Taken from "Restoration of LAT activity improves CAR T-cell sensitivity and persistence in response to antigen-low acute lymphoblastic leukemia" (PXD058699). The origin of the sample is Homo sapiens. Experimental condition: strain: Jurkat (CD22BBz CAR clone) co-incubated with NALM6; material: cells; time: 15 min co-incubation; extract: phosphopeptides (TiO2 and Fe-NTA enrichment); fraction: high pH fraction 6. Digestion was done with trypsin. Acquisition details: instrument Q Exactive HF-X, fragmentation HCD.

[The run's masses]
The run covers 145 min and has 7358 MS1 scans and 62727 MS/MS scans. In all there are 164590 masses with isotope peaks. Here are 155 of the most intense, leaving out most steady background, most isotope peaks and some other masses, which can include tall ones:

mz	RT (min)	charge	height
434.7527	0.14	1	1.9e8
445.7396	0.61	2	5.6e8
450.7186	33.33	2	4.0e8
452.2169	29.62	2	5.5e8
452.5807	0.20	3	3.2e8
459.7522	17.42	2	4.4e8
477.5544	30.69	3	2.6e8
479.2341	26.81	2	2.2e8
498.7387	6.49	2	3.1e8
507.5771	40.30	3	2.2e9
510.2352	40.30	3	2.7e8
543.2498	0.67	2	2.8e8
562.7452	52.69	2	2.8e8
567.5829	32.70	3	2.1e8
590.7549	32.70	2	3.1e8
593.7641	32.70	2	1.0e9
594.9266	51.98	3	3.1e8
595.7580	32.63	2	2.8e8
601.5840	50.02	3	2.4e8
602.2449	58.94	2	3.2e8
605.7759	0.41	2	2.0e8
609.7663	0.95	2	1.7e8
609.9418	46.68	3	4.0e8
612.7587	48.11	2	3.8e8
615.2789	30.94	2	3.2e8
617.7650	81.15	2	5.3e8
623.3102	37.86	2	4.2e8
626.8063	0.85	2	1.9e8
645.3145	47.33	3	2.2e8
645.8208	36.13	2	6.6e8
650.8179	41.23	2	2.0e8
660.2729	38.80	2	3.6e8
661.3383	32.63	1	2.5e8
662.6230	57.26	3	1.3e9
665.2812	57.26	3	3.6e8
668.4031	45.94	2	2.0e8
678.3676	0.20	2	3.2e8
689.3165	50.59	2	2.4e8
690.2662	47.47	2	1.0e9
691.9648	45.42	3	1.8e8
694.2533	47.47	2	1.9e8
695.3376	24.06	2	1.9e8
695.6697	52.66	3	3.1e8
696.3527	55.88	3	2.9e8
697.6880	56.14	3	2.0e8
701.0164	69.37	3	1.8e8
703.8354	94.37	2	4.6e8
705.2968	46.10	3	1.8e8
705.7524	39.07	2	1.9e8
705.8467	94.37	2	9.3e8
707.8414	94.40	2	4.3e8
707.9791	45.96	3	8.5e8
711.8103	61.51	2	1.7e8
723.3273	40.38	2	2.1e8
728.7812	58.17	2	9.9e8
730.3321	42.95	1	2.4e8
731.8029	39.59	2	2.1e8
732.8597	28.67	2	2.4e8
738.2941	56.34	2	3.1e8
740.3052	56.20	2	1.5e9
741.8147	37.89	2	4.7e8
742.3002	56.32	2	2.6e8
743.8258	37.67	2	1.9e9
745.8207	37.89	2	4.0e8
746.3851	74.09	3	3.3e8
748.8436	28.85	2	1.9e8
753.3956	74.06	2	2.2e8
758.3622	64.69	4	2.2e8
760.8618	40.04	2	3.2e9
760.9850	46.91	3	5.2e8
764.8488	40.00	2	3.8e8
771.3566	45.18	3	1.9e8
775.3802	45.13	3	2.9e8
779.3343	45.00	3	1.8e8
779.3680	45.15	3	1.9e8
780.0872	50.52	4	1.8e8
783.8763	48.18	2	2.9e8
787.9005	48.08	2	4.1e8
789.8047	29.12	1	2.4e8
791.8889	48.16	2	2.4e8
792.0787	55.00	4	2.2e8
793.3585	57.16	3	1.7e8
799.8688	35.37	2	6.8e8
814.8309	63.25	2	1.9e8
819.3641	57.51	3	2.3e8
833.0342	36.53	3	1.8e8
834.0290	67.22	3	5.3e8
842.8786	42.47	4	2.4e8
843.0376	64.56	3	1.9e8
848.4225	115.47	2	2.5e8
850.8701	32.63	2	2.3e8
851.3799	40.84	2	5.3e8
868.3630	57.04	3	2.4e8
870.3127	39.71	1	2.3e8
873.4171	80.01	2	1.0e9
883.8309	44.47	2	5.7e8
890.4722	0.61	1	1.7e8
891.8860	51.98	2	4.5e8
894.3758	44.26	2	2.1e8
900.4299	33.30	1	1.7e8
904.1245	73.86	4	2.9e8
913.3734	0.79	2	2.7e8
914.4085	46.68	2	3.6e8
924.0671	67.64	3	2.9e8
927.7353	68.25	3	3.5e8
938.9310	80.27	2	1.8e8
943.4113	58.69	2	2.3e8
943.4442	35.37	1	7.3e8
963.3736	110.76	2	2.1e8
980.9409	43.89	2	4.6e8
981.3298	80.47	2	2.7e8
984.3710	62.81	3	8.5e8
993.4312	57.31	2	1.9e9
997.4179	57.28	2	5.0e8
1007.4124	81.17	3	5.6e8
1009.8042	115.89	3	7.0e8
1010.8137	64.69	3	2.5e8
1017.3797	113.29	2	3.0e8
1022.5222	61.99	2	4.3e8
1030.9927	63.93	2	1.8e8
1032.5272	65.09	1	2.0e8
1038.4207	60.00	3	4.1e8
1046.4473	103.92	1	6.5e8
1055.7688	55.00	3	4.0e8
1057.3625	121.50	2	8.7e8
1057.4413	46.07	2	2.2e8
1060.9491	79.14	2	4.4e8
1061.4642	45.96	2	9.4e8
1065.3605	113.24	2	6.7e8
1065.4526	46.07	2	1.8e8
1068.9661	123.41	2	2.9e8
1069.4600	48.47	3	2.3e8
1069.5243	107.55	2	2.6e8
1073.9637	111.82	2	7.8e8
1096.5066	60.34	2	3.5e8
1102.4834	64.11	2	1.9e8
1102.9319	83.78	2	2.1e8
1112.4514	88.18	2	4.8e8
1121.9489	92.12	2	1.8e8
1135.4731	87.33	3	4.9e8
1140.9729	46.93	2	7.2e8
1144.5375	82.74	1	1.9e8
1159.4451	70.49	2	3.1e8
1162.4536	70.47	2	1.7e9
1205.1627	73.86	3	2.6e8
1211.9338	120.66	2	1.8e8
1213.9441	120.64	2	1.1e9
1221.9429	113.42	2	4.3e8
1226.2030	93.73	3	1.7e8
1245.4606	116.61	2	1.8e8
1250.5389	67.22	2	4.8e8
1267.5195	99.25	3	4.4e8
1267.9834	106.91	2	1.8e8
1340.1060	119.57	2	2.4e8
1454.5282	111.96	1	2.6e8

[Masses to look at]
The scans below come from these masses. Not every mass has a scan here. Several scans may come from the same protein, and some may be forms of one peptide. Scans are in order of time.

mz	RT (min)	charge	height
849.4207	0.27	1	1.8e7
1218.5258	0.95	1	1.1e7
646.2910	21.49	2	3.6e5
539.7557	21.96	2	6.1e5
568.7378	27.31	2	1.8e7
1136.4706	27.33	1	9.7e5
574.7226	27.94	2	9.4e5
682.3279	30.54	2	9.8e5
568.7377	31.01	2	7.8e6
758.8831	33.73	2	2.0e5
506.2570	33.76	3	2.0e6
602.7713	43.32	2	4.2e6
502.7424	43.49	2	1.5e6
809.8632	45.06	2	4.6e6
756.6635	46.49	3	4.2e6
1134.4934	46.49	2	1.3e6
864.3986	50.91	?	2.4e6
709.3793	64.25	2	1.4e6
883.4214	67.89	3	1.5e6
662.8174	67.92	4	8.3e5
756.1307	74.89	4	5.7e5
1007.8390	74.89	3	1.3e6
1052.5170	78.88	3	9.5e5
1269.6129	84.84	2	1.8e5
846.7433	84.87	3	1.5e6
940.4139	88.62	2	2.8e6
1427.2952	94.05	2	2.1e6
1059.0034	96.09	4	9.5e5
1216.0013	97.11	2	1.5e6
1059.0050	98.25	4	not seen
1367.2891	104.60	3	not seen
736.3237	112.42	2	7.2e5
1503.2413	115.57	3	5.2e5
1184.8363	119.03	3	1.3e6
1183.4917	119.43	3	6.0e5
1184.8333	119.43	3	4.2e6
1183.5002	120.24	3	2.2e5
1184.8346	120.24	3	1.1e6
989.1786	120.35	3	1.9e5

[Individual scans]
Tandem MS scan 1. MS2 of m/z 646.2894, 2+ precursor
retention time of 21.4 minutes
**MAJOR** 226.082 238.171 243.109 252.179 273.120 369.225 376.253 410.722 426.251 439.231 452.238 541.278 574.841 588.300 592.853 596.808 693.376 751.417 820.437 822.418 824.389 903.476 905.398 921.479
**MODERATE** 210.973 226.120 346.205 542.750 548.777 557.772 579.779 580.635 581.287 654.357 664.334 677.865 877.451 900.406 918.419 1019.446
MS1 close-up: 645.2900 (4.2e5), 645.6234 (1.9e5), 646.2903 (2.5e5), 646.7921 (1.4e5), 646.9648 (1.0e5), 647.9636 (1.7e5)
Top candidate: GNTTS(+79.97)PLDSTSK(+4.03), almost certain, 99%
From: Isoform 3 of E3 SUMO-protein ligase ZNF451 (ZNF451, Q9Y4E5-4)
Ion assignments: y_2 at 238.171 | b_3 at 273.120 | y_8-H3PO4++ at 410.722 | y_4 at 426.251 | y_5 at 541.278 | y_6 at 654.357 | y_7 at 751.417 | y_8-H3PO4 at 820.437 | y_8-H2O at 900.406 | y_8 at 918.419 | y_9-H3PO4 at 921.479

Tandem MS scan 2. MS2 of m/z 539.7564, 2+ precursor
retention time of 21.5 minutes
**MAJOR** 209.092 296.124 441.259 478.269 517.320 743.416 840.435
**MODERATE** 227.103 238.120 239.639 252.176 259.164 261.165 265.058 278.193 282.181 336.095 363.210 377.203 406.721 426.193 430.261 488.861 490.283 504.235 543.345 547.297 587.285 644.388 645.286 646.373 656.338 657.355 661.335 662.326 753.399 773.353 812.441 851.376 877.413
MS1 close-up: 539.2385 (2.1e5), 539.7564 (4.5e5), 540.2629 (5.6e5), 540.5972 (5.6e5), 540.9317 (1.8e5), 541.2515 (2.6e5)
Top candidate: APS(+79.97)PEPAAPR(+6.02), almost certain, 99%
From: B-cell lymphoma 3 protein (BCL3, P20749)
Ion assignments: internal PE-H2O at 209.092 | internal PE at 227.103 | b_3-H3PO4 at 238.120 | y_5++ at 259.164 | y_2-NH3 at 261.165 | internal PS(+79.97) at 265.058 | y_2 at 278.193 | b_3 at 336.095 | y_7-H2O++ at 363.210 | y_8-H3PO4++ at 406.721 | y_9++ at 504.235 | y_5 at 517.320 | y_6 at 646.373 | y_7 at 743.416 | y_8-H3PO4 at 812.441

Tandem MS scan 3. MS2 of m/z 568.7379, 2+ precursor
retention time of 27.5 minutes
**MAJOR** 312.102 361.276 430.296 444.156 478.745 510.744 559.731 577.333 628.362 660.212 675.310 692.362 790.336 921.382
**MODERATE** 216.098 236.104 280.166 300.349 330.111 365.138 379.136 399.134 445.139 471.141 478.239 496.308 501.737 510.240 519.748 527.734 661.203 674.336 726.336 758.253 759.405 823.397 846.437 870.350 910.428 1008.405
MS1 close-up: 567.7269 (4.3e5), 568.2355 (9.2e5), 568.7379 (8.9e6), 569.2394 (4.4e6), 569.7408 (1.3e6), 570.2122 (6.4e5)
Top candidate: QSMDM(+15.99)S(+79.97)PIK(+4.03), almost certain, 99%
From: ATP-dependent RNA helicase DHX8 (DHX8, Q14562)
Ion assignments: b_2 at 216.098 | b_3-NH3 at 330.111 | y_3 at 361.276 | y_4-H3PO4 at 430.296 | b_4-H2O at 444.156 | b_4-NH3 at 445.139 | parent-H3PO4++ at 519.748 | parent-H2O++ at 559.731 | y_5-H3PO4 at 577.333 | y_5 at 675.310 | y_6-H3PO4 at 692.362 | y_6-CH4SO at 726.336 | y_6 at 790.336 | y_7-H3PO4 at 823.397 | y_8-H3PO4 at 910.428 | y_7 at 921.382 | y_8 at 1008.405

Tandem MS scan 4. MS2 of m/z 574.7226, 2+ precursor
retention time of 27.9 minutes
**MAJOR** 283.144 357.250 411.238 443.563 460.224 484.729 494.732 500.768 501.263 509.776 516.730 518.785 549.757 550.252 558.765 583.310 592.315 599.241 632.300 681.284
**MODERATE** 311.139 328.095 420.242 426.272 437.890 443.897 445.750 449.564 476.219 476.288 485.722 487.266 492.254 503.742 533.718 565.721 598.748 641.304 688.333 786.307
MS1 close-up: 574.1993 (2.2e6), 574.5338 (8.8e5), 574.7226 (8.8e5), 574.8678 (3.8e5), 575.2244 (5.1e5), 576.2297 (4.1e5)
Top candidate: QSM(+15.99)DM(+15.99)S(+79.97)PIK, highly likely, 90%
From: ATP-dependent RNA helicase DHX8 (DHX8, Q14562)
Ion assignments: y_3 at 357.250 | y_4-H3PO4 at 426.272 | parent-H2O++ at 565.721 | y_6-H3PO4 at 688.333 | y_6 at 786.307

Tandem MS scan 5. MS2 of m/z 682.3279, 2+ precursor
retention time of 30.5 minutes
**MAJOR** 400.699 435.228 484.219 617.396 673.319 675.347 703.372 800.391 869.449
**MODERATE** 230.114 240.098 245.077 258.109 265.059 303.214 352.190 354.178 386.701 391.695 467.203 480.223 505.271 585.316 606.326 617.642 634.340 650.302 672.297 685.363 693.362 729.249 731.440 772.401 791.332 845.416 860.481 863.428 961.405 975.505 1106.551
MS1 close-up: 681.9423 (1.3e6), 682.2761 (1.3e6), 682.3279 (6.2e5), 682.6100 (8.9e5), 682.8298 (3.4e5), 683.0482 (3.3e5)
Top candidate: QEMDENPQQLK(+4.03), almost certain, 99%
From: B-cell antigen receptor complex-associated protein beta chain (CD79B, P40259)
Ion assignments: a_2 at 230.114 | b_2-H2O at 240.098 | b_2 at 258.109 | y_5 at 617.396 | parent-H2O++ at 673.319 | b_6-H2O at 729.249 | y_6 at 731.440 | y_7 at 860.481 | y_8 at 975.505 | y_9 at 1106.551

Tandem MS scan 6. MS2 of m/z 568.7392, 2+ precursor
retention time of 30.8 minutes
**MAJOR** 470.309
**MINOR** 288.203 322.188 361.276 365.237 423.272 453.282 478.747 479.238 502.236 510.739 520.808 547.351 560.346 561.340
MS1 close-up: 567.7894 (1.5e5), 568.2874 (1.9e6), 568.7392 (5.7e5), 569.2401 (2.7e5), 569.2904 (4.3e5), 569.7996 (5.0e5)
Top candidate: QSM(+15.99)DMS(+79.97)PIK(+4.03), about even, 50%; QSMDM(+15.99)S(+79.97)PIK(+4.03), less likely, 15%
From: ATP-dependent RNA helicase DHX8 (DHX8, Q14562), if the peptide is right
Ion assignments, assuming the first: y_3 at 361.276 | y_5-H3PO4 at 561.340

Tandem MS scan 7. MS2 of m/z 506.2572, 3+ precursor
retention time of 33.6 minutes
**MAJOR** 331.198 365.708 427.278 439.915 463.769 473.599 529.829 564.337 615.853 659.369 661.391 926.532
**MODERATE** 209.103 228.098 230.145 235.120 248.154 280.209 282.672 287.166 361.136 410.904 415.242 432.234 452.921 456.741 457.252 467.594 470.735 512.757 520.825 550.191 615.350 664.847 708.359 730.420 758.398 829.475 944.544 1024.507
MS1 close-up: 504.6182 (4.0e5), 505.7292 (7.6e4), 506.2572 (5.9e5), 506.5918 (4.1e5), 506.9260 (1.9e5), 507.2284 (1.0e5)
Top candidate: TSGDK(+4.03)PVS(+79.97)PHFVR(+6.02), almost certain, 99%
From: Unconventional myosin-XVIIIb (MYO18B, Q8IUG5)
Ion assignments: b_3-H2O at 228.098 | internal PH at 235.120 | internal DK(+4.03) at 248.154 | y_2 at 280.209 | y_4++ at 282.672 | y_5++ at 331.198 | b_4 at 361.136 | y_6-H3PO4++ at 365.708 | y_7-H3PO4++ at 415.242 | y_3 at 427.278 | y_8-H3PO4++ at 463.769 | parent-H3PO4+++ at 473.599 | y_8++ at 512.757 | y_9-H3PO4++ at 529.829 | y_4 at 564.337 | y_11-H3PO4++ at 615.853 | y_12-H3PO4++ at 659.369 | y_5 at 661.391 | y_11++ at 664.847 | y_12++ at 708.359 | y_6-H3PO4 at 730.420 | b_8-H3PO4 at 758.398 | y_7-H3PO4 at 829.475 | y_8-H3PO4 at 926.532 | y_8 at 1024.507

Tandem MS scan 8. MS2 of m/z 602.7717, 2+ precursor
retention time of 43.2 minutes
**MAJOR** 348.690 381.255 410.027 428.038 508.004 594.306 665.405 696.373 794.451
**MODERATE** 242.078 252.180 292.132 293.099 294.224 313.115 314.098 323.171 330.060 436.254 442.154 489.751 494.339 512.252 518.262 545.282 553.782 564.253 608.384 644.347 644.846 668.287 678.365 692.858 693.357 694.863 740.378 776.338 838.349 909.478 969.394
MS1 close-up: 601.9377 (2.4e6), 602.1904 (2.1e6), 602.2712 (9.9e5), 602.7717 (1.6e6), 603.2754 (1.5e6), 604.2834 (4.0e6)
Top candidate: AGS(+79.97)DEGNLSLR(+6.02), almost certain, 99%
From: Unconventional myosin-XVIIIb (MYO18B, Q8IUG5)
Ion assignments: y_2 at 294.224 | b_4-H3PO4 at 313.115 | y_3 at 381.255 | b_5-H3PO4 at 442.154 | y_9-H3PO4++ at 489.751 | y_4 at 494.339 | y_10-H3PO4++ at 518.262 | parent-H3PO4++ at 553.782 | y_5 at 608.384 | y_6 at 665.405 | y_7 at 794.451 | y_8 at 909.478

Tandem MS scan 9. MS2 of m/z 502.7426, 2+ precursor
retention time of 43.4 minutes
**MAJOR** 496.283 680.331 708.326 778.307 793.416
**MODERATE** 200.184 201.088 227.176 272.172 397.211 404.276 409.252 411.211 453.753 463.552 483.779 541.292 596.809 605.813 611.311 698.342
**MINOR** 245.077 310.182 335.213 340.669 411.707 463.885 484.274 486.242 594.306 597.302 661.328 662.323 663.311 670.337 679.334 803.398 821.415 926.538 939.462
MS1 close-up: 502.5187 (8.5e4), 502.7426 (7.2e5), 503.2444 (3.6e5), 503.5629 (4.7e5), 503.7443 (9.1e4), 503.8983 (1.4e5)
Top candidate: LIS(+79.97)DSVER(+6.02), almost certain, 99%
From: Zinc finger CCCH domain-containing protein 13 (ZC3H13, Q5T200)
Ion assignments: b_2 at 227.176 | y_2 at 310.182 | y_6-H3PO4++ at 340.669 | y_7-H3PO4++ at 397.211 | y_3 at 409.252 | parent-H3PO4++ at 453.753 | y_4 at 496.283 | y_5 at 611.311 | y_6-H3PO4 at 680.331 | y_6 at 778.307 | y_7-H3PO4 at 793.416

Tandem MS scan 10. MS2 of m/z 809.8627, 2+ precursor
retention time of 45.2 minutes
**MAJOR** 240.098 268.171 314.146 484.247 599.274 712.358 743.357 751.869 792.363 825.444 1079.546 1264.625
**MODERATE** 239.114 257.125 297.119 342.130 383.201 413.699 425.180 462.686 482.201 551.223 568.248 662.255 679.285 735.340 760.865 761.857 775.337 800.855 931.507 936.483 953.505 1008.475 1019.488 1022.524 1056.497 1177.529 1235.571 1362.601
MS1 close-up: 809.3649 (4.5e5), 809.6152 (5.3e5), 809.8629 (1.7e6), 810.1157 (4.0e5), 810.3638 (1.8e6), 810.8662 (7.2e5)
Top candidate: QQGQGS(+79.97)QLLDTDSR(+6.02), almost certain, 99%
From: Serine/threonine-protein kinase 32B (STK32B, Q9NY57)
Ion assignments: b_2-H2O at 239.114 | b_2-NH3 at 240.098 | b_2 at 257.125 | y_2 at 268.171 | b_3-NH3 at 297.119 | b_3 at 314.146 | y_3 at 383.201 | b_4-NH3 at 425.180 | b_5-NH3 at 482.201 | y_4 at 484.247 | b_6-H3PO4 at 568.248 | y_5 at 599.274 | y_6 at 712.358 | parent-H2O++ at 800.855 | y_7 at 825.444 | y_8-NH3 at 936.483 | y_8 at 953.505 | y_9-H3PO4 at 1022.524 | y_10-H3PO4 at 1079.546 | y_10 at 1177.529 | y_12-H3PO4 at 1264.625 | y_12 at 1362.601

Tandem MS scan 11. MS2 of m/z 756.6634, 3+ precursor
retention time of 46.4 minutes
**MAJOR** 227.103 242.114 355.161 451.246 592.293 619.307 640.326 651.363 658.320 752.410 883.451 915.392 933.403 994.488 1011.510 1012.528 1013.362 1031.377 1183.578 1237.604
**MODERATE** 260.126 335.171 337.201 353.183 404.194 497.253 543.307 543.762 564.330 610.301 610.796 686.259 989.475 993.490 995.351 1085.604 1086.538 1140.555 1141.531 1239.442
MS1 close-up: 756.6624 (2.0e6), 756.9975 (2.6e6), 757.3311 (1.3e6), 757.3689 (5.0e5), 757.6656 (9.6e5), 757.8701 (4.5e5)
Top candidate: ESEGSR(+6.02)S(+79.97)PDPEQMTSINGEK(+4.03), about even, 55%; ES(+79.97)EGSR(+6.02)SPDPEQMTSINGEK(+4.03), less likely, 25%; ESEGS(+79.97)R(+6.02)SPDPEQMTSINGEK(+4.03), less likely, 20%
From: Unconventional myosin-XVIIIb (MYO18B, Q8IUG5)
Ion assignments, assuming the first: internal PE at 227.103 | y_3 at 337.201 | internal PEQ at 355.161 | y_4 at 451.246 | y_9-H2O++ at 497.253 | y_5 at 564.330 | y_11-H2O++ at 610.301 | y_11-NH3++ at 610.796 | y_11++ at 619.307 | y_6 at 651.363 | y_7 at 752.410 | y_8 at 883.451 | y_9-H2O at 993.490 | y_9-NH3 at 994.488 | y_9 at 1011.510 | b_9-H2O at 1013.362 | b_9 at 1031.377 | y_10 at 1140.555 | y_11 at 1237.604

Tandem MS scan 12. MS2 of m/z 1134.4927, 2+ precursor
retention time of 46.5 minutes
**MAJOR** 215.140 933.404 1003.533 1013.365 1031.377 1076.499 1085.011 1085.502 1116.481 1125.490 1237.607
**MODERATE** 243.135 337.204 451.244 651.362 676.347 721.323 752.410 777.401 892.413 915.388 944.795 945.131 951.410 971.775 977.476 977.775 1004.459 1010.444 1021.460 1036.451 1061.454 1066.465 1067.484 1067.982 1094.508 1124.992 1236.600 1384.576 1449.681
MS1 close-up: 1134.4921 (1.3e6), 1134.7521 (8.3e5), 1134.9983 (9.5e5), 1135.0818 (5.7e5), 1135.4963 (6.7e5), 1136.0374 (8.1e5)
Top candidate: ESEGSR(+6.02)S(+79.97)PDPEQMTSINGEK(+4.03), more likely than not, 75%; ESEGS(+79.97)R(+6.02)SPDPEQMTSINGEK(+4.03), less likely, 10%; ES(+79.97)EGSR(+6.02)SPDPEQMTSINGEK(+4.03), less likely, 5%
From: Unconventional myosin-XVIIIb (MYO18B, Q8IUG5)
Ion assignments, assuming the first: y_3 at 337.204 | y_4 at 451.244 | y_6 at 651.362 | b_7-H3PO4 at 721.323 | y_7 at 752.410 | y_18-H3PO4++ at 977.476 | b_19-H3PO4++ at 1010.444 | b_9-H2O at 1013.365 | b_9 at 1031.377 | y_19-NH3++ at 1061.454 | parent-H3PO4++ at 1085.502 | parent-H2O++ at 1125.490 | y_11 at 1237.607 | y_13 at 1449.681

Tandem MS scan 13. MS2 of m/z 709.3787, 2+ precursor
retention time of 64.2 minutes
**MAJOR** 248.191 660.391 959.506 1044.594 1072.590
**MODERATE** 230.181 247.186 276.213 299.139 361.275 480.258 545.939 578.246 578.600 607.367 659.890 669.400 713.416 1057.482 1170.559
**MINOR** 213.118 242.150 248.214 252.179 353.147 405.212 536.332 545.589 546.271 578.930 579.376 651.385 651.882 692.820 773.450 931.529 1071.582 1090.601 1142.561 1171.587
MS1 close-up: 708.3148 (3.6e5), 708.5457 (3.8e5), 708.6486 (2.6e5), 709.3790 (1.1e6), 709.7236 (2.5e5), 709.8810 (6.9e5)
Top candidate: R(+6.02)IPYAPS(+79.97)GEIPK(+4.03), almost certain, 99%
From: UDP-glucose 6-dehydrogenase (UGDH, O60701)
Ion assignments: y_2-H2O at 230.181 | y_2 at 248.191 | b_2 at 276.213 | y_3 at 361.275 | b_9-H3PO4++ at 480.258 | b_4 at 536.332 | a_5 at 579.376 | b_5 at 607.367 | parent-H3PO4++ at 660.391 | y_7-H3PO4 at 713.416 | b_9-H3PO4 at 959.506 | b_9 at 1057.482 | b_10-H3PO4 at 1072.590 | b_10 at 1170.559

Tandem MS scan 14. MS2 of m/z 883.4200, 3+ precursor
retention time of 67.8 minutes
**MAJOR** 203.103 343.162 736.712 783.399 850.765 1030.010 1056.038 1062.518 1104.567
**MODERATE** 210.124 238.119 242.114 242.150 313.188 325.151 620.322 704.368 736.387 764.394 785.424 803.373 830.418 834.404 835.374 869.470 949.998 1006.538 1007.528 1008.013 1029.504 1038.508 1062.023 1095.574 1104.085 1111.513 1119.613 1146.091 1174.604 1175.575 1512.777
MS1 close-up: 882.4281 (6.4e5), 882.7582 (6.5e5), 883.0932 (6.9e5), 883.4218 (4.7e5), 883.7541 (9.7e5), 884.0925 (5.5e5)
Top candidate: TTGT(+79.97)PPDSSLVTYELHSR(+6.02)PEQDK(+4.03), almost certain, 98%
From: Dynactin subunit 2 (DCTN2, Q13561)
Ion assignments: b_2 at 203.103 | b_3-H2O at 242.114 | b_4-H3PO4 at 343.162 | y_5 at 620.322 | parent-H3PO4+++ at 850.765 | y_7 at 869.470 | y_16++ at 949.998 | y_8 at 1006.538 | b_11-H3PO4 at 1038.508 | y_18++ at 1056.038 | y_19-H2O++ at 1095.574 | y_19++ at 1104.567 | y_9 at 1119.613 | y_20-H3PO4++ at 1146.091 | y_21-H3PO4++ at 1174.604 | y_12 at 1512.777

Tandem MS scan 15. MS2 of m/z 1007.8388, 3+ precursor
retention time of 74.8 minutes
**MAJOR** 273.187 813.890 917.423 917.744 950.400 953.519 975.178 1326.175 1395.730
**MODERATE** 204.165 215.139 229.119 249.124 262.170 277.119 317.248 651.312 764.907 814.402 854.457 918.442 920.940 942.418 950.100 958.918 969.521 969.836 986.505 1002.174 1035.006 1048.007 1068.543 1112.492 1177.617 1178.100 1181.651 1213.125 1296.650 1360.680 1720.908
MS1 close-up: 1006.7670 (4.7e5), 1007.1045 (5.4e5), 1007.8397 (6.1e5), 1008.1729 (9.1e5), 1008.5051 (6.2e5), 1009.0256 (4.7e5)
Top candidate: K(+4.03)AS(+79.97)PEAASTPR(+6.02)DPIDVDLDVSNTTTAQK(+4.03), highly likely, 90%
From: a variant or close relative of Protein PML (PML, P29590)
Ion assignments: b_2 at 204.165 | internal ID at 229.119 | y_2-NH3 at 262.170 | b_3-H3PO4 at 273.187 | b_12++ at 651.312 | b_15-H3PO4++ at 764.907 | b_15++ at 813.890 | y_8 at 854.457 | b_17++ at 920.940 | y_9 at 953.519 | parent-H3PO4+++ at 975.178 | parent-NH3+++ at 1002.174 | b_19++ at 1035.006 | y_10 at 1068.543 | y_22++ at 1177.617 | y_11 at 1181.651 | y_23++ at 1213.125 | y_12 at 1296.650 | y_25++ at 1326.175 | y_26-H3PO4++ at 1360.680 | y_13 at 1395.730 | y_16 at 1720.908

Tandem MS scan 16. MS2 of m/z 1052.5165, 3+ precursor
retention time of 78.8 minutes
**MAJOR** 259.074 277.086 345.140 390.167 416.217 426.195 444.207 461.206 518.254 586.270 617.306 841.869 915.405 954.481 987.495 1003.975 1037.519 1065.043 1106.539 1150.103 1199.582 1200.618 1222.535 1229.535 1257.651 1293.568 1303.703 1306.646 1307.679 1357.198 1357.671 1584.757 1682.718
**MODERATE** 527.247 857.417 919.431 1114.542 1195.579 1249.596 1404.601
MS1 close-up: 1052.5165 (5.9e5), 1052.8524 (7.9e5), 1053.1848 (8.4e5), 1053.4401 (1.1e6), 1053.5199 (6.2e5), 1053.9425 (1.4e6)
Top candidate: ATDGVTLTGINQTGDQS(+79.97)LPSK(+4.03)PSSVSSYEK(+4.03), more likely than not, 65%; ATDGVTLTGINQT(+79.97)GDQSLPSK(+4.03)PSSVSSYEK(+4.03), less likely, 20%
From: Isoform 2 of Protein kinase C and casein kinase substrate in neurons protein 2 (PACSIN2, Q9UNF0-2)
Ion assignments, assuming the first: b_4 at 345.140 | a_5 at 416.217 | b_5-H2O at 426.195 | b_5 at 444.207 | b_6-H2O at 527.247 | y_5 at 617.306 | y_9 at 987.495 | y_20-H3PO4++ at 1065.043 | y_23-H3PO4++ at 1200.618 | y_23++ at 1249.596 | y_12 at 1303.703 | y_25-H3PO4++ at 1307.679 | y_26-H3PO4++ at 1357.198

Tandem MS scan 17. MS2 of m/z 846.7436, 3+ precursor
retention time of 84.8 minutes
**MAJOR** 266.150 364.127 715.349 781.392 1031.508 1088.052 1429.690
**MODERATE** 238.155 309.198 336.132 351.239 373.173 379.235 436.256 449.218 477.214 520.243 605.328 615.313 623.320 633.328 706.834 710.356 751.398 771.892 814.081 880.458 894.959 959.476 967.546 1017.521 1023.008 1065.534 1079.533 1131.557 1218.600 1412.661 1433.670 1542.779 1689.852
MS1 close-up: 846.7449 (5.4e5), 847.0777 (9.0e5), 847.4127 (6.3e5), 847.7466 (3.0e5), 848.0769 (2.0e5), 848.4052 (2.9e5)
Top candidate: S(+79.97)PVIGSEVFLPNSNHVASGAGEAGR(+6.02), almost certain, 99%
From: a variant or close relative of Protein PML (PML, P29590)
Ion assignments: b_3-H3PO4 at 266.150 | y_3 at 309.198 | a_3 at 336.132 | b_3 at 364.127 | internal GSEV at 373.173 | b_4-H3PO4 at 379.235 | b_5-H3PO4 at 436.256 | a_4 at 449.218 | b_4 at 477.214 | y_7 at 623.320 | y_15-NH3++ at 706.834 | y_8 at 710.356 | y_15++ at 715.349 | b_8-H3PO4 at 751.398 | y_16++ at 771.892 | y_9 at 781.392 | parent-H3PO4+++ at 814.081 | y_10 at 880.458 | y_18++ at 894.959 | y_19++ at 959.476 | y_11 at 1017.521 | y_21++ at 1031.508 | y_22-NH3++ at 1079.533 | y_22++ at 1088.052 | y_12 at 1131.557 | y_13 at 1218.600 | y_15-NH3 at 1412.661 | y_15 at 1429.690 | y_16 at 1542.779 | y_17 at 1689.852

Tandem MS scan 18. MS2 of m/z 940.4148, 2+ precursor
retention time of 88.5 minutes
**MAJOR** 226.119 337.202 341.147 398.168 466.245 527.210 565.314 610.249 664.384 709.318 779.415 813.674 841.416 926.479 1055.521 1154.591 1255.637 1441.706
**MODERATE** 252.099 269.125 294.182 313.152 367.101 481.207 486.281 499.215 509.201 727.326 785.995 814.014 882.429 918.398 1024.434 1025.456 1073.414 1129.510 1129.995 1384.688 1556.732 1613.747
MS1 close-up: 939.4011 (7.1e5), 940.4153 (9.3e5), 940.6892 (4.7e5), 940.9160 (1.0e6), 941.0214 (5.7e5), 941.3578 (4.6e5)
Top candidate: S(+79.97)VGDGETVEFDVVEGEK(+4.03), almost certain, 99%
From: Y-box-binding protein 1 (YBX1, P67809) (or a close relative)
Ion assignments: b_3-H3PO4 at 226.119 | y_3 at 337.202 | b_4-H3PO4 at 341.147 | b_5-H3PO4 at 398.168 | y_4 at 466.245 | b_6-H3PO4 at 527.210 | y_5 at 565.314 | y_6 at 664.384 | b_8-H3PO4 at 727.326 | y_7 at 779.415 | y_8 at 926.479 | y_9 at 1055.521 | y_10 at 1154.591 | y_11 at 1255.637 | y_12 at 1384.688 | y_13 at 1441.706 | y_14 at 1556.732 | y_15 at 1613.747

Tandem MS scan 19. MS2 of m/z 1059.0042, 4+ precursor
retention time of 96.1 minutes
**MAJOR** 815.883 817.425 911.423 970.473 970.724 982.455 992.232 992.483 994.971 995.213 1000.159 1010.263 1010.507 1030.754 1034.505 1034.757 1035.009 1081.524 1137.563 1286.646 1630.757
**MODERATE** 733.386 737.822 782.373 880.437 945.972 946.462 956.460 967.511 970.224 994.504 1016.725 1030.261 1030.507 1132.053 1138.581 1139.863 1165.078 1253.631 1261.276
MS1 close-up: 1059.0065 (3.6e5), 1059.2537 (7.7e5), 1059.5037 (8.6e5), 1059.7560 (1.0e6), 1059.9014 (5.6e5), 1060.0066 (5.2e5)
Top candidate: AVSPPHLDGPPS(+79.97)PR(+6.02)S(+79.97)PVIGSEVFLPNSNHVASGAGEAEER(+6.02), more likely than not, 70%; AVS(+79.97)PPHLDGPPSPR(+6.02)S(+79.97)PVIGSEVFLPNSNHVASGAGEAEER(+6.02), less likely, 10%; AVS(+79.97)PPHLDGPPS(+79.97)PR(+6.02)SPVIGSEVFLPNSNHVASGAGEAEER(+6.02), less likely, 5%
From: Protein PML (PML, P29590)
Ion assignments, assuming the first: b_15-H3PO4++ at 782.373 | y_16++ at 815.883 | b_8 at 817.425 | b_17-H3PO4++ at 880.437 | y_9 at 911.423 | y_18++ at 945.972 | y_10 at 982.455 | y_28+++ at 1000.159 | parent-H3PO4++++ at 1034.505 | parent-H3PO4++++ M+1 at 1034.757 | parent-H3PO4++++ M+2 at 1035.009 | y_11 at 1081.524 | y_22++ at 1132.053 | b_12-H3PO4 at 1137.563 | y_35+++ at 1261.276 | y_25++ at 1286.646 | y_16 at 1630.757

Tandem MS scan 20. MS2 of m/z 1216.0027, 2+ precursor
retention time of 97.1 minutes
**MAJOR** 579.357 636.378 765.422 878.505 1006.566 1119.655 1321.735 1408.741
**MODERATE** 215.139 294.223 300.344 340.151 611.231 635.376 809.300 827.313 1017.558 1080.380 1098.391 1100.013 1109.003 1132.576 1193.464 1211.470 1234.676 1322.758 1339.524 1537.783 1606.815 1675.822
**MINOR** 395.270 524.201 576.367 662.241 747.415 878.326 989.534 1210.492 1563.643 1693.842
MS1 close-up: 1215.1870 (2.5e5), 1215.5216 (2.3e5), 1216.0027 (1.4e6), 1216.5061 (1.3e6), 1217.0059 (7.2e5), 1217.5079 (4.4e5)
Top candidate: ELDDS(+79.97)SS(+79.97)ESSDLQLEGPSTLR(+6.02), about even, 60%; ELDDS(+79.97)S(+79.97)SESSDLQLEGPSTLR(+6.02), less likely, 30%; ELDDSS(+79.97)S(+79.97)ESSDLQLEGPSTLR(+6.02), less likely, 10%
From: Protein PML (PML, P29590)
Ion assignments, assuming the first: a_2 at 215.139 | y_2 at 294.223 | b_3-H2O at 340.151 | y_3 at 395.270 | y_5 at 579.357 | y_6 at 636.378 | y_7-H2O at 747.415 | y_7 at 765.422 | y_8 at 878.505 | y_9-NH3 at 989.534 | y_9 at 1006.566 | y_10 at 1119.655 | y_11 at 1234.676 | y_13 at 1408.741 | y_14 at 1537.783 | y_15-H3PO4 at 1606.815 | y_16-H3PO4 at 1693.842

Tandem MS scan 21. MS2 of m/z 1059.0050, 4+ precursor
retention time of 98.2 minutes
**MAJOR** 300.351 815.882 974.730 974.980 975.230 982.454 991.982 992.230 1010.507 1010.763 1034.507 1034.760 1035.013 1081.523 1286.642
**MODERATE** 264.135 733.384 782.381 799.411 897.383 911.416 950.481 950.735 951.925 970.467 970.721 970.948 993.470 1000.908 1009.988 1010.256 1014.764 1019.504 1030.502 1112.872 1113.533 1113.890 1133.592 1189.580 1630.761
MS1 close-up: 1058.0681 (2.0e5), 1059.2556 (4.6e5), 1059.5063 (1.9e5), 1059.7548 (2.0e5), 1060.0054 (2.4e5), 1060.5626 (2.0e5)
Top candidate: AVS(+79.97)PPHLDGPPSPR(+6.02)S(+79.97)PVIGSEVFLPNSNHVASGAGEAEER(+6.02), less likely, 30%; AVS(+79.97)PPHLDGPPS(+79.97)PR(+6.02)SPVIGSEVFLPNSNHVASGAGEAEER(+6.02), less likely, 25%
From: Protein PML (PML, P29590), if the peptide is right
Ion assignments, assuming the first: b_15-H3PO4++ at 782.381 | b_8-H3PO4 at 799.411 | y_16++ at 815.882 | b_8 at 897.383 | y_9 at 911.416 | y_37++++ at 974.730 | y_37++++ M+1 at 974.980 | y_37++++ M+2 at 975.230 | y_10 at 982.454 | parent-H3PO4++++ at 1034.507 | parent-H3PO4++++ M+1 at 1034.760 | parent-H3PO4++++ M+2 at 1035.013 | y_11 at 1081.523 | y_32+++ at 1112.872 | y_25++ at 1286.642 | y_16 at 1630.761

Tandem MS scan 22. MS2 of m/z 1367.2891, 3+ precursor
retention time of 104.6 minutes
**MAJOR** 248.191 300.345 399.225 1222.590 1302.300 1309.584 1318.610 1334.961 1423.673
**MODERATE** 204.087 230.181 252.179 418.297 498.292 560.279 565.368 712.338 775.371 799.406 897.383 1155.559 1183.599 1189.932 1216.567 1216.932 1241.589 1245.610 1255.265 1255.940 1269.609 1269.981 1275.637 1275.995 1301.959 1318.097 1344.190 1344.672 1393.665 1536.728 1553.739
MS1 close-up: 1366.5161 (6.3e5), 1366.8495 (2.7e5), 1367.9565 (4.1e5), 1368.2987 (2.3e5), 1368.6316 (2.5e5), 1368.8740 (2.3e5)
Top candidate: AVS(+79.97)PPHLDGPPS(+79.97)PRS(+79.97)PVIGSEVFLPNSNHVASGAGEAGR, about even, 40%; AVS(+79.97)PPHLDGPPS(+79.97)PRSPVIGS(+79.97)EVFLPNSNHVASGAGEAGR, less likely, 10%
From: a variant or close relative of Protein PML (PML, P29590), if the peptide is right
Ion assignments, assuming the first: y_6 at 560.279 | y_15++ at 712.338 | y_9 at 775.371 | b_8-H3PO4 at 799.406 | b_8 at 897.383 | y_14-NH3 at 1309.584 | y_27-H3PO4++ at 1344.190 | y_26++ at 1344.672 | y_15 at 1423.673

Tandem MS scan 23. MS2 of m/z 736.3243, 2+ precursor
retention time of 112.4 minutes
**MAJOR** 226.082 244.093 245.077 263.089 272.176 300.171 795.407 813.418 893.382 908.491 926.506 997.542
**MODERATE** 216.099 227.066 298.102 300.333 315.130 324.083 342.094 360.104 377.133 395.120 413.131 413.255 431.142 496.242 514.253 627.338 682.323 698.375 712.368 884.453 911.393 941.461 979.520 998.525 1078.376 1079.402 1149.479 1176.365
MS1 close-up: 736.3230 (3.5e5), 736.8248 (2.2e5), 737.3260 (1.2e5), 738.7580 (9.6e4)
Top candidate: IWLS(+79.97)TETLANED, about even, 55%; IWLST(+79.97)ETLANED, about even, 40%
From: Myotubularin-related protein 10 (MTMR10, Q9NXD2)
Ion assignments, assuming the first: internal NE-CO at 216.099 | internal NE-H2O at 226.082 | internal NE at 244.093 | y_2-H2O at 245.077 | y_2 at 263.089 | a_2 at 272.176 | b_2 at 300.171 | internal ANE at 315.130 | y_3-NH3 at 360.104 | y_3 at 377.133 | b_3 at 413.255 | y_4-NH3 at 431.142 | b_6-H3PO4 at 712.368 | b_7-H3PO4 at 813.418 | b_7-H2O at 893.382 | b_7 at 911.393 | b_8-H3PO4 at 926.506 | b_9-H3PO4 at 997.542

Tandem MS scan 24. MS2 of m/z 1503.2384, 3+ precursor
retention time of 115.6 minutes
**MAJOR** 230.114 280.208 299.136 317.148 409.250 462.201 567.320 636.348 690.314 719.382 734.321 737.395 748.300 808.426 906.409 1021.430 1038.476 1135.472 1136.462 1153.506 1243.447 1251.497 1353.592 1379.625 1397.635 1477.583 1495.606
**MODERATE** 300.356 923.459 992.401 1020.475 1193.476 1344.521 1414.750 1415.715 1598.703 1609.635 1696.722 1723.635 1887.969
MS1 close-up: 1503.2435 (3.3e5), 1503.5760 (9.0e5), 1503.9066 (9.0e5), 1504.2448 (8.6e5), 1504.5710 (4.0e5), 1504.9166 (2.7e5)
Top candidate: TQSYPTDWS(+79.97)DDESNNPFSSTDANGDSNPFDDDATS(+79.97)GTEVR(+6.02), less likely, 25%; TQSYPTDWSDDESNNPFS(+79.97)STDANGDSNPFDDDATS(+79.97)GTEVR(+6.02), less likely, 15%; TQSYPTDWSDDESNNPFSS(+79.97)TDANGDSNPFDDDATS(+79.97)GTEVR(+6.02), less likely, 10%; TQSYPT(+79.97)DWSDDESNNPFSSTDANGDSNPFDDDATS(+79.97)GTEVR(+6.02), less likely, 10%
From: Isoform 2 of Protein kinase C and casein kinase substrate in neurons protein 2 (PACSIN2, Q9UNF0-2) (or a close relative), if the peptide is right
Ion assignments, assuming the first: b_2 at 230.114 | y_2 at 280.208 | b_3-H2O at 299.136 | b_3 at 317.148 | y_3 at 409.250 | b_4-H2O at 462.201 | y_5 at 567.320 | y_6-H3PO4 at 636.348 | y_6 at 734.321 | y_7-H3PO4 at 737.395 | y_13++ at 748.300 | y_8-H3PO4 at 808.426 | y_8 at 906.409 | y_9-H3PO4 at 923.459 | y_9 at 1021.430 | y_10-H3PO4 at 1038.476 | y_10 at 1136.462 | y_11-H3PO4 at 1153.506 | b_10-H2O at 1243.447 | y_11 at 1251.497 | y_25++ at 1344.521 | y_13-H3PO4 at 1397.635 | y_13-H2O at 1477.583 | y_13 at 1495.606 | y_15-H3PO4 at 1598.703 | y_14 at 1609.635

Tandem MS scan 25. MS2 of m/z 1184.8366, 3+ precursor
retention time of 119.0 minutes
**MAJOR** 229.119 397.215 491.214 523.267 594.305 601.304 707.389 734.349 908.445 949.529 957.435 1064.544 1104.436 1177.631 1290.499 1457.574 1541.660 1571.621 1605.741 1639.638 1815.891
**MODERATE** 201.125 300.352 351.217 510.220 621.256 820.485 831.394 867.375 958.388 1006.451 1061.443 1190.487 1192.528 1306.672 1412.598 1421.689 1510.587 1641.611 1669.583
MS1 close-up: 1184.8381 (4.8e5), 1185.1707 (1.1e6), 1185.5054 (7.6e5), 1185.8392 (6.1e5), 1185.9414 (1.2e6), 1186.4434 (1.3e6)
Top candidate: LDDAHS(+79.97)LGSGAGEGYEPIS(+79.97)DDELDEILAGDAEK(+4.03), more likely than not, 70%; LDDAHSLGS(+79.97)GAGEGYEPIS(+79.97)DDELDEILAGDAEK(+4.03), less likely, 25%
From: Zinc finger CCCH domain-containing protein 13 (ZC3H13, Q5T200)
Ion assignments, assuming the first: a_2 at 201.125 | b_2 at 229.119 | y_3 at 351.217 | y_5 at 523.267 | y_6 at 594.305 | y_7 at 707.389 | b_7-H3PO4 at 734.349 | y_17-H3PO4++ at 908.445 | y_17++ at 957.435 | b_11-H3PO4 at 1006.451 | y_10 at 1064.544 | b_11 at 1104.436 | y_11 at 1177.631 | b_13-H3PO4 at 1192.528 | b_13 at 1290.499 | y_12 at 1306.672 | b_15-H3PO4 at 1412.598 | y_13 at 1421.689 | b_15 at 1510.587 | b_16-H3PO4 at 1541.660 | y_15-H3PO4 at 1605.741 | b_16 at 1639.638 | y_17-H3PO4 at 1815.891

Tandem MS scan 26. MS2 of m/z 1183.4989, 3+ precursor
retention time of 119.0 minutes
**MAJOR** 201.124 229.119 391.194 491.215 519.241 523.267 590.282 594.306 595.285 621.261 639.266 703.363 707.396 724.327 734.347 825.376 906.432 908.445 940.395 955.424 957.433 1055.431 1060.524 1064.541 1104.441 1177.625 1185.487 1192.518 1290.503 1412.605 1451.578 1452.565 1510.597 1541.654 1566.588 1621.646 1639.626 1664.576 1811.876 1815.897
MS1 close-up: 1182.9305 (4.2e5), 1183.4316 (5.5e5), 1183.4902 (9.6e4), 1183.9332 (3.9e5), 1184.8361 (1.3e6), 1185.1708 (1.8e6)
Top candidate: LDDAHS(+79.97)LGSGAGEGYEPIS(+79.97)DDELDEILAGDAEK, about even, 50%; LDDAHSLGS(+79.97)GAGEGYEPIS(+79.97)DDELDEILAGDAEK, about even, 40%
From: Zinc finger CCCH domain-containing protein 13 (ZC3H13, Q5T200)
Ion assignments, assuming the first: a_2 at 201.124 | b_2 at 229.119 | y_5 at 519.241 | y_6 at 590.282 | b_6-H3PO4 at 621.261 | y_7 at 703.363 | b_7-H3PO4 at 734.347 | y_17-H3PO4++ at 906.432 | y_17++ at 955.424 | y_10 at 1060.524 | b_11 at 1104.441 | y_21-H2O++ at 1185.487 | b_13-H3PO4 at 1192.518 | b_13 at 1290.503 | b_15-H3PO4 at 1412.605 | b_15 at 1510.597 | b_16-H3PO4 at 1541.654 | b_16-H2O at 1621.646 | b_16 at 1639.626 | y_17-H3PO4 at 1811.876

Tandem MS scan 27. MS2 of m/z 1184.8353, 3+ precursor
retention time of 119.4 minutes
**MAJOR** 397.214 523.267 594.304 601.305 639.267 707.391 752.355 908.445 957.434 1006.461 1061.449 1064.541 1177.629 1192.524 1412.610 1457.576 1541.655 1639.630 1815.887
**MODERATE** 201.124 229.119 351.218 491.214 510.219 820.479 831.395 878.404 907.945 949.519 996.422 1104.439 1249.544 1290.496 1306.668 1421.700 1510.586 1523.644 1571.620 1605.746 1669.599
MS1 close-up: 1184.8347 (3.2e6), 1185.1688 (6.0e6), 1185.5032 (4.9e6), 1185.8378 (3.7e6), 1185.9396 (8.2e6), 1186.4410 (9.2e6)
Top candidate: LDDAHSLGS(+79.97)GAGEGYEPIS(+79.97)DDELDEILAGDAEK(+4.03), highly likely, 95%
From: Zinc finger CCCH domain-containing protein 13 (ZC3H13, Q5T200)
Ion assignments: a_2 at 201.124 | b_2 at 229.119 | y_3 at 351.218 | y_5 at 523.267 | y_6 at 594.304 | y_7 at 707.391 | b_7 at 752.355 | y_8 at 820.479 | b_9-H3PO4 at 878.404 | y_17-H3PO4++ at 908.445 | y_9 at 949.519 | y_17++ at 957.434 | b_11-H3PO4 at 1006.461 | y_10 at 1064.541 | b_11 at 1104.439 | y_11 at 1177.629 | b_13-H3PO4 at 1192.524 | b_14-H3PO4 at 1249.544 | b_13 at 1290.496 | y_12 at 1306.668 | b_15-H3PO4 at 1412.610 | y_13 at 1421.700 | b_15 at 1510.586 | b_16-H3PO4 at 1541.655 | y_15-H3PO4 at 1605.746 | b_16 at 1639.630 | y_17-H3PO4 at 1815.887

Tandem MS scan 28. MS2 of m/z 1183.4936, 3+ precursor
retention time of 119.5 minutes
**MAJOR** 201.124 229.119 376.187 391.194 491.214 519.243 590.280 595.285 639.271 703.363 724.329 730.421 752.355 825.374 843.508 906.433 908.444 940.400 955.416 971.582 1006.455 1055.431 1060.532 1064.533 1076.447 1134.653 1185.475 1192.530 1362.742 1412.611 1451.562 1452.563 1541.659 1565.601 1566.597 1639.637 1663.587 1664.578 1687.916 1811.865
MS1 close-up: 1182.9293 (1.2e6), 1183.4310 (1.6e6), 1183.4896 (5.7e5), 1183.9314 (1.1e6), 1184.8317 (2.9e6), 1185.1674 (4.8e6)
Against scan 27, the neutral mass is about 4.03 Da lighter. Recurring here: that scan's b_2, b_7 and b_16. Shifted by that mass, divided by the ion's charge: that scan's y_5 to 519.243, y_6 to 590.280, y_7 to 703.363, y_10 to 1060.532, y_17++ to 955.416.
Top candidate: LDDAHSLGS(+79.97)GAGEGYEPIS(+79.97)DDELDEILAGDAEK, highly likely, 90%
From: Zinc finger CCCH domain-containing protein 13 (ZC3H13, Q5T200)
Ion assignments: a_2 at 201.124 | b_2 at 229.119 | y_5 at 519.243 | y_6 at 590.280 | b_6 at 639.271 | y_7 at 703.363 | b_7 at 752.355 | y_17-H3PO4++ at 906.433 | y_17++ at 955.416 | b_11-H3PO4 at 1006.455 | y_10 at 1060.532 | b_13-H3PO4 at 1192.530 | b_15-H3PO4 at 1412.611 | b_16-H3PO4 at 1541.659 | b_16 at 1639.637 | y_17-H3PO4 at 1811.865

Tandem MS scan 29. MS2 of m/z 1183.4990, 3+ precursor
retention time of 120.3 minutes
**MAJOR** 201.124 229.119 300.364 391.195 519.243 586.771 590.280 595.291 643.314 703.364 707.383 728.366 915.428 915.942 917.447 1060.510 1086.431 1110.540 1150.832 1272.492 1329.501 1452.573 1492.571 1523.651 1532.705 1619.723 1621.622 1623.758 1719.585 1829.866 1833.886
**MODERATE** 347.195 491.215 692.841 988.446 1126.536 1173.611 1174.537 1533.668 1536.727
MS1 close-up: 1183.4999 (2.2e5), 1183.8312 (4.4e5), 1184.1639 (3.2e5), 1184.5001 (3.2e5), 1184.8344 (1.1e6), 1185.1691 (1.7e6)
The same precursor as scan 28. A modification may sit on another residue here, which would move the fragments between the two sites. Shared peaks include that scan's b_2, y_5, y_6, y_7 and y_10.
Top candidate: LDDAHS(+79.97)LGS(+79.97)GAGEGYEPISDDELDEILAGDAEK, highly likely, 90%
From: Zinc finger CCCH domain-containing protein 13 (ZC3H13, Q5T200)
Ion assignments: a_2 at 201.124 | b_2 at 229.119 | y_3 at 347.195 | y_5 at 519.243 | y_6 at 590.280 | y_12-NH3++ at 643.314 | y_7 at 703.364 | y_17++ at 915.428 | y_10 at 1060.510 | b_11-H3PO4 at 1086.431 | parent-H3PO4+++ at 1150.832 | y_11 at 1173.611 | y_22-NH3++ at 1174.537 | b_13-H3PO4 at 1272.492 | b_14-H3PO4 at 1329.501 | b_15-H3PO4 at 1492.571 | y_14 at 1532.705 | y_15 at 1619.723 | b_16-H3PO4 at 1621.622 | b_16 at 1719.585 | y_17 at 1829.866

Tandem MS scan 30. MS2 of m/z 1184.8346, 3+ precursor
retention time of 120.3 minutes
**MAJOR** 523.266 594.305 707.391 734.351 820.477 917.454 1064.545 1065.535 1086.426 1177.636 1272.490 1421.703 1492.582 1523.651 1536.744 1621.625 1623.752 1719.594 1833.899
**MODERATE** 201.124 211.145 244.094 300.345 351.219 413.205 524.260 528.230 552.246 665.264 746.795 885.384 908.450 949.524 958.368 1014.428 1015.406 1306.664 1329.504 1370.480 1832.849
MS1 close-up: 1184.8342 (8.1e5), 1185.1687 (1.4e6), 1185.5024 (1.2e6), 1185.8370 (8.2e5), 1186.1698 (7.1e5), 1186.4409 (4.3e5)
Same precursor as scan 27. A modification may sit on another residue here, which would move the fragments between the two sites. Recurring here: that scan's y_6, y_7, y_8, y_9, y_10, y_11, y_12 and y_13.
Top candidate: LDDAHS(+79.97)LGS(+79.97)GAGEGYEPISDDELDEILAGDAEK(+4.03), almost certain, 99%
From: Zinc finger CCCH domain-containing protein 13 (ZC3H13, Q5T200)
Ion assignments: a_2 at 201.124 | internal PI at 211.145 | internal GEG at 244.094 | y_3 at 351.219 | internal PISD at 413.205 | y_5 at 523.266 | y_10-NH3++ at 524.260 | internal PISDD at 528.230 | b_5 at 552.246 | y_6 at 594.305 | b_14-H3PO4++ at 665.264 | y_7 at 707.391 | b_7-H3PO4 at 734.351 | b_15-H3PO4++ at 746.795 | y_8 at 820.477 | y_17-H2O++ at 908.450 | y_17++ at 917.454 | y_9 at 949.524 | b_9-H3PO4 at 958.368 | b_10-H3PO4 at 1015.406 | y_10 at 1064.545 | b_11-H3PO4 at 1086.426 | y_11 at 1177.636 | b_13-H3PO4 at 1272.490 | y_12 at 1306.664 | b_14-H3PO4 at 1329.504 | b_13 at 1370.480 | y_13 at 1421.703 | b_15-H3PO4 at 1492.582 | y_14 at 1536.744 | b_16-H3PO4 at 1621.625 | y_15 at 1623.752 | b_16 at 1719.594 | y_17 at 1833.899

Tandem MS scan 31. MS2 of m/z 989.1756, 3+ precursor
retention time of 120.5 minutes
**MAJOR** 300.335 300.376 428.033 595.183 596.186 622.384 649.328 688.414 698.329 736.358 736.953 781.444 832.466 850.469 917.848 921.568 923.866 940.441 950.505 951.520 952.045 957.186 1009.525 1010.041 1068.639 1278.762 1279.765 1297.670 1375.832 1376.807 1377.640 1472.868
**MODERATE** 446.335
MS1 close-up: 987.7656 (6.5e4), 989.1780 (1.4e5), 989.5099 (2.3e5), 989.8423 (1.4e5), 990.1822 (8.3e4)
Top candidate: IR(+6.02)EEDK(+4.03)S(+79.97)PPPSS(+79.97)PPPLFSVIPGGFIK(+4.03), more likely than not, 80%; IR(+6.02)EEDK(+4.03)S(+79.97)PPPS(+79.97)SPPPLFSVIPGGFIK(+4.03), less likely, 5%
From: Unconventional myosin-XVIIIb (MYO18B, Q8IUG5)
Ion assignments, assuming the first: y_6 at 622.384 | b_5 at 649.328 | y_13++ at 688.414 | b_12-H3PO4++ at 698.329 | y_14++ at 736.953 | b_6 at 781.444 | b_7-H3PO4 at 850.469 | y_9 at 921.568 | b_16-H2O++ at 940.441 | y_19++ at 1009.525 | y_10 at 1068.639 | y_12 at 1278.762 | y_12 M+1 at 1279.765 | y_13 at 1375.832 | y_14 at 1472.868

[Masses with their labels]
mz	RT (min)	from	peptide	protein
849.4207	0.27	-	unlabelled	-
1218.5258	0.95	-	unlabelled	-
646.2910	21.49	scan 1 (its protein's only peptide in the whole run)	GNTTS(+79.97)PLDSTSK(+4.03)	ZNF451 (rests on one peptide)
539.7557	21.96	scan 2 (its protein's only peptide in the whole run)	APS(+79.97)PEPAAPR(+6.02)	BCL3 (rests on one peptide)
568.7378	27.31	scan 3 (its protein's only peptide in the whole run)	QSMDM(+15.99)S(+79.97)PIK(+4.03)	DHX8 (rests on one peptide)
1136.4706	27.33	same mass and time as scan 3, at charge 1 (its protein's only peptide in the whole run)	QSMDM(+15.99)S(+79.97)PIK(+4.03)	DHX8 (rests on one peptide)
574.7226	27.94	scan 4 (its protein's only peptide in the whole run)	QSM(+15.99)DM(+15.99)S(+79.97)PIK	DHX8 (rests on one peptide)
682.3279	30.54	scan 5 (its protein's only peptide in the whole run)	QEMDENPQQLK(+4.03)	CD79B (rests on one peptide)
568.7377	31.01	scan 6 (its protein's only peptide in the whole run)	QSM(+15.99)DMS(+79.97)PIK(+4.03) (uncertain)	DHX8, if the peptide is right (rests on one peptide)
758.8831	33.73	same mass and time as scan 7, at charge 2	TSGDK(+4.03)PVS(+79.97)PHFVR(+6.02)	MYO18B
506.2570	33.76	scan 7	TSGDK(+4.03)PVS(+79.97)PHFVR(+6.02)	MYO18B
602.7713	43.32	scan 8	AGS(+79.97)DEGNLSLR(+6.02)	MYO18B
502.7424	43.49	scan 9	LIS(+79.97)DSVER(+6.02)	ZC3H13
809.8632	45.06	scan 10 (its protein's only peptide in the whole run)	QQGQGS(+79.97)QLLDTDSR(+6.02)	STK32B (rests on one peptide)
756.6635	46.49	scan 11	ESEGSR(+6.02)S(+79.97)PDPEQMTSINGEK(+4.03) (site uncertain)	MYO18B
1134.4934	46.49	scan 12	ESEGSR(+6.02)S(+79.97)PDPEQMTSINGEK(+4.03) (site uncertain)	MYO18B
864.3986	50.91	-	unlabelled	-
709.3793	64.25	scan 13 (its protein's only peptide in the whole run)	R(+6.02)IPYAPS(+79.97)GEIPK(+4.03)	UGDH (rests on one peptide)
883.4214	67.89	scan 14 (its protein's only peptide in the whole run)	TTGT(+79.97)PPDSSLVTYELHSR(+6.02)PEQDK(+4.03)	DCTN2 (rests on one peptide)
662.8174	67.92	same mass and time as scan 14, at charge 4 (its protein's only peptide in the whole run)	TTGT(+79.97)PPDSSLVTYELHSR(+6.02)PEQDK(+4.03)	DCTN2 (rests on one peptide)
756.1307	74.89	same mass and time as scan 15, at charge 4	K(+4.03)AS(+79.97)PEAASTPR(+6.02)DPIDVDLDVSNTTTAQK(+4.03)	a variant or close relative of PML
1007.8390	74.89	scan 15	K(+4.03)AS(+79.97)PEAASTPR(+6.02)DPIDVDLDVSNTTTAQK(+4.03)	a variant or close relative of PML
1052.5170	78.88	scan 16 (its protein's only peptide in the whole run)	ATDGVTLTGINQTGDQS(+79.97)LPSK(+4.03)PSSVSSYEK(+4.03) (site uncertain)	PACSIN2 (rests on one peptide)
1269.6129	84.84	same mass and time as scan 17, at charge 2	S(+79.97)PVIGSEVFLPNSNHVASGAGEAGR(+6.02)	a variant or close relative of PML
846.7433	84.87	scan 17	S(+79.97)PVIGSEVFLPNSNHVASGAGEAGR(+6.02)	a variant or close relative of PML
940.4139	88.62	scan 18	S(+79.97)VGDGETVEFDVVEGEK(+4.03)	YBX1 (or a close relative)
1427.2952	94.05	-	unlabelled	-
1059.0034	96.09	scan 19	AVSPPHLDGPPS(+79.97)PR(+6.02)S(+79.97)PVIGSEVFLPNSNHVASGAGEAEER(+6.02) (site uncertain)	PML
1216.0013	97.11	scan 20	ELDDS(+79.97)SS(+79.97)ESSDLQLEGPSTLR(+6.02) (site uncertain)	PML
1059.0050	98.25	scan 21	AVS(+79.97)PPHLDGPPSPR(+6.02)S(+79.97)PVIGSEVFLPNSNHVASGAGEAEER(+6.02) (only a guess)	PML, if the peptide is right
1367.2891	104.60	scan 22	AVS(+79.97)PPHLDGPPS(+79.97)PRS(+79.97)PVIGSEVFLPNSNHVASGAGEAGR (only a guess)	a variant or close relative of PML, if the peptide is right
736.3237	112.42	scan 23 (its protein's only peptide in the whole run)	IWLS(+79.97)TETLANED (site uncertain)	MTMR10 (rests on one peptide)
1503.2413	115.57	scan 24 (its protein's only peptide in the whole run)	TQSYPTDWS(+79.97)DDESNNPFSSTDANGDSNPFDDDATS(+79.97)GTEVR(+6.02) (only a guess)	PACSIN2 (or a close relative), if the peptide is right (rests on one peptide)
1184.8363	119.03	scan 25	LDDAHS(+79.97)LGSGAGEGYEPIS(+79.97)DDELDEILAGDAEK(+4.03) (site uncertain)	ZC3H13
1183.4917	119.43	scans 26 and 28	LDDAHSLGS(+79.97)GAGEGYEPIS(+79.97)DDELDEILAGDAEK	ZC3H13
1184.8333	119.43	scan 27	LDDAHSLGS(+79.97)GAGEGYEPIS(+79.97)DDELDEILAGDAEK(+4.03)	ZC3H13
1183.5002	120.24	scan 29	LDDAHS(+79.97)LGS(+79.97)GAGEGYEPISDDELDEILAGDAEK	ZC3H13
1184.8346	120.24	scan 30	LDDAHS(+79.97)LGS(+79.97)GAGEGYEPISDDELDEILAGDAEK(+4.03)	ZC3H13
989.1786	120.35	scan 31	IR(+6.02)EEDK(+4.03)S(+79.97)PPPSS(+79.97)PPPLFSVIPGGFIK(+4.03) (site uncertain)	MYO18B

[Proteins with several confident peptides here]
- Scans 7, 8, 11, 12 and 31: 4 peptides of Unconventional myosin-XVIIIb (MYO18B, Q8IUG5). These scans cover residues 14-39, 108-127, 2186-2198 and 2294-2304 of its 2567 residues.
- Scans 9, 25, 26, 27, 28, 29 and 30: 2 peptides of Zinc finger CCCH domain-containing protein 13 (ZC3H13, Q5T200). These scans cover residues 1362-1369 and 1447-1479 of its 1668 residues.
- Scans 15, 17, 19 and 20: 4 peptides of Protein PML (PML, P29590) or of its close relatives. Scans 21 and 22 may belong here too.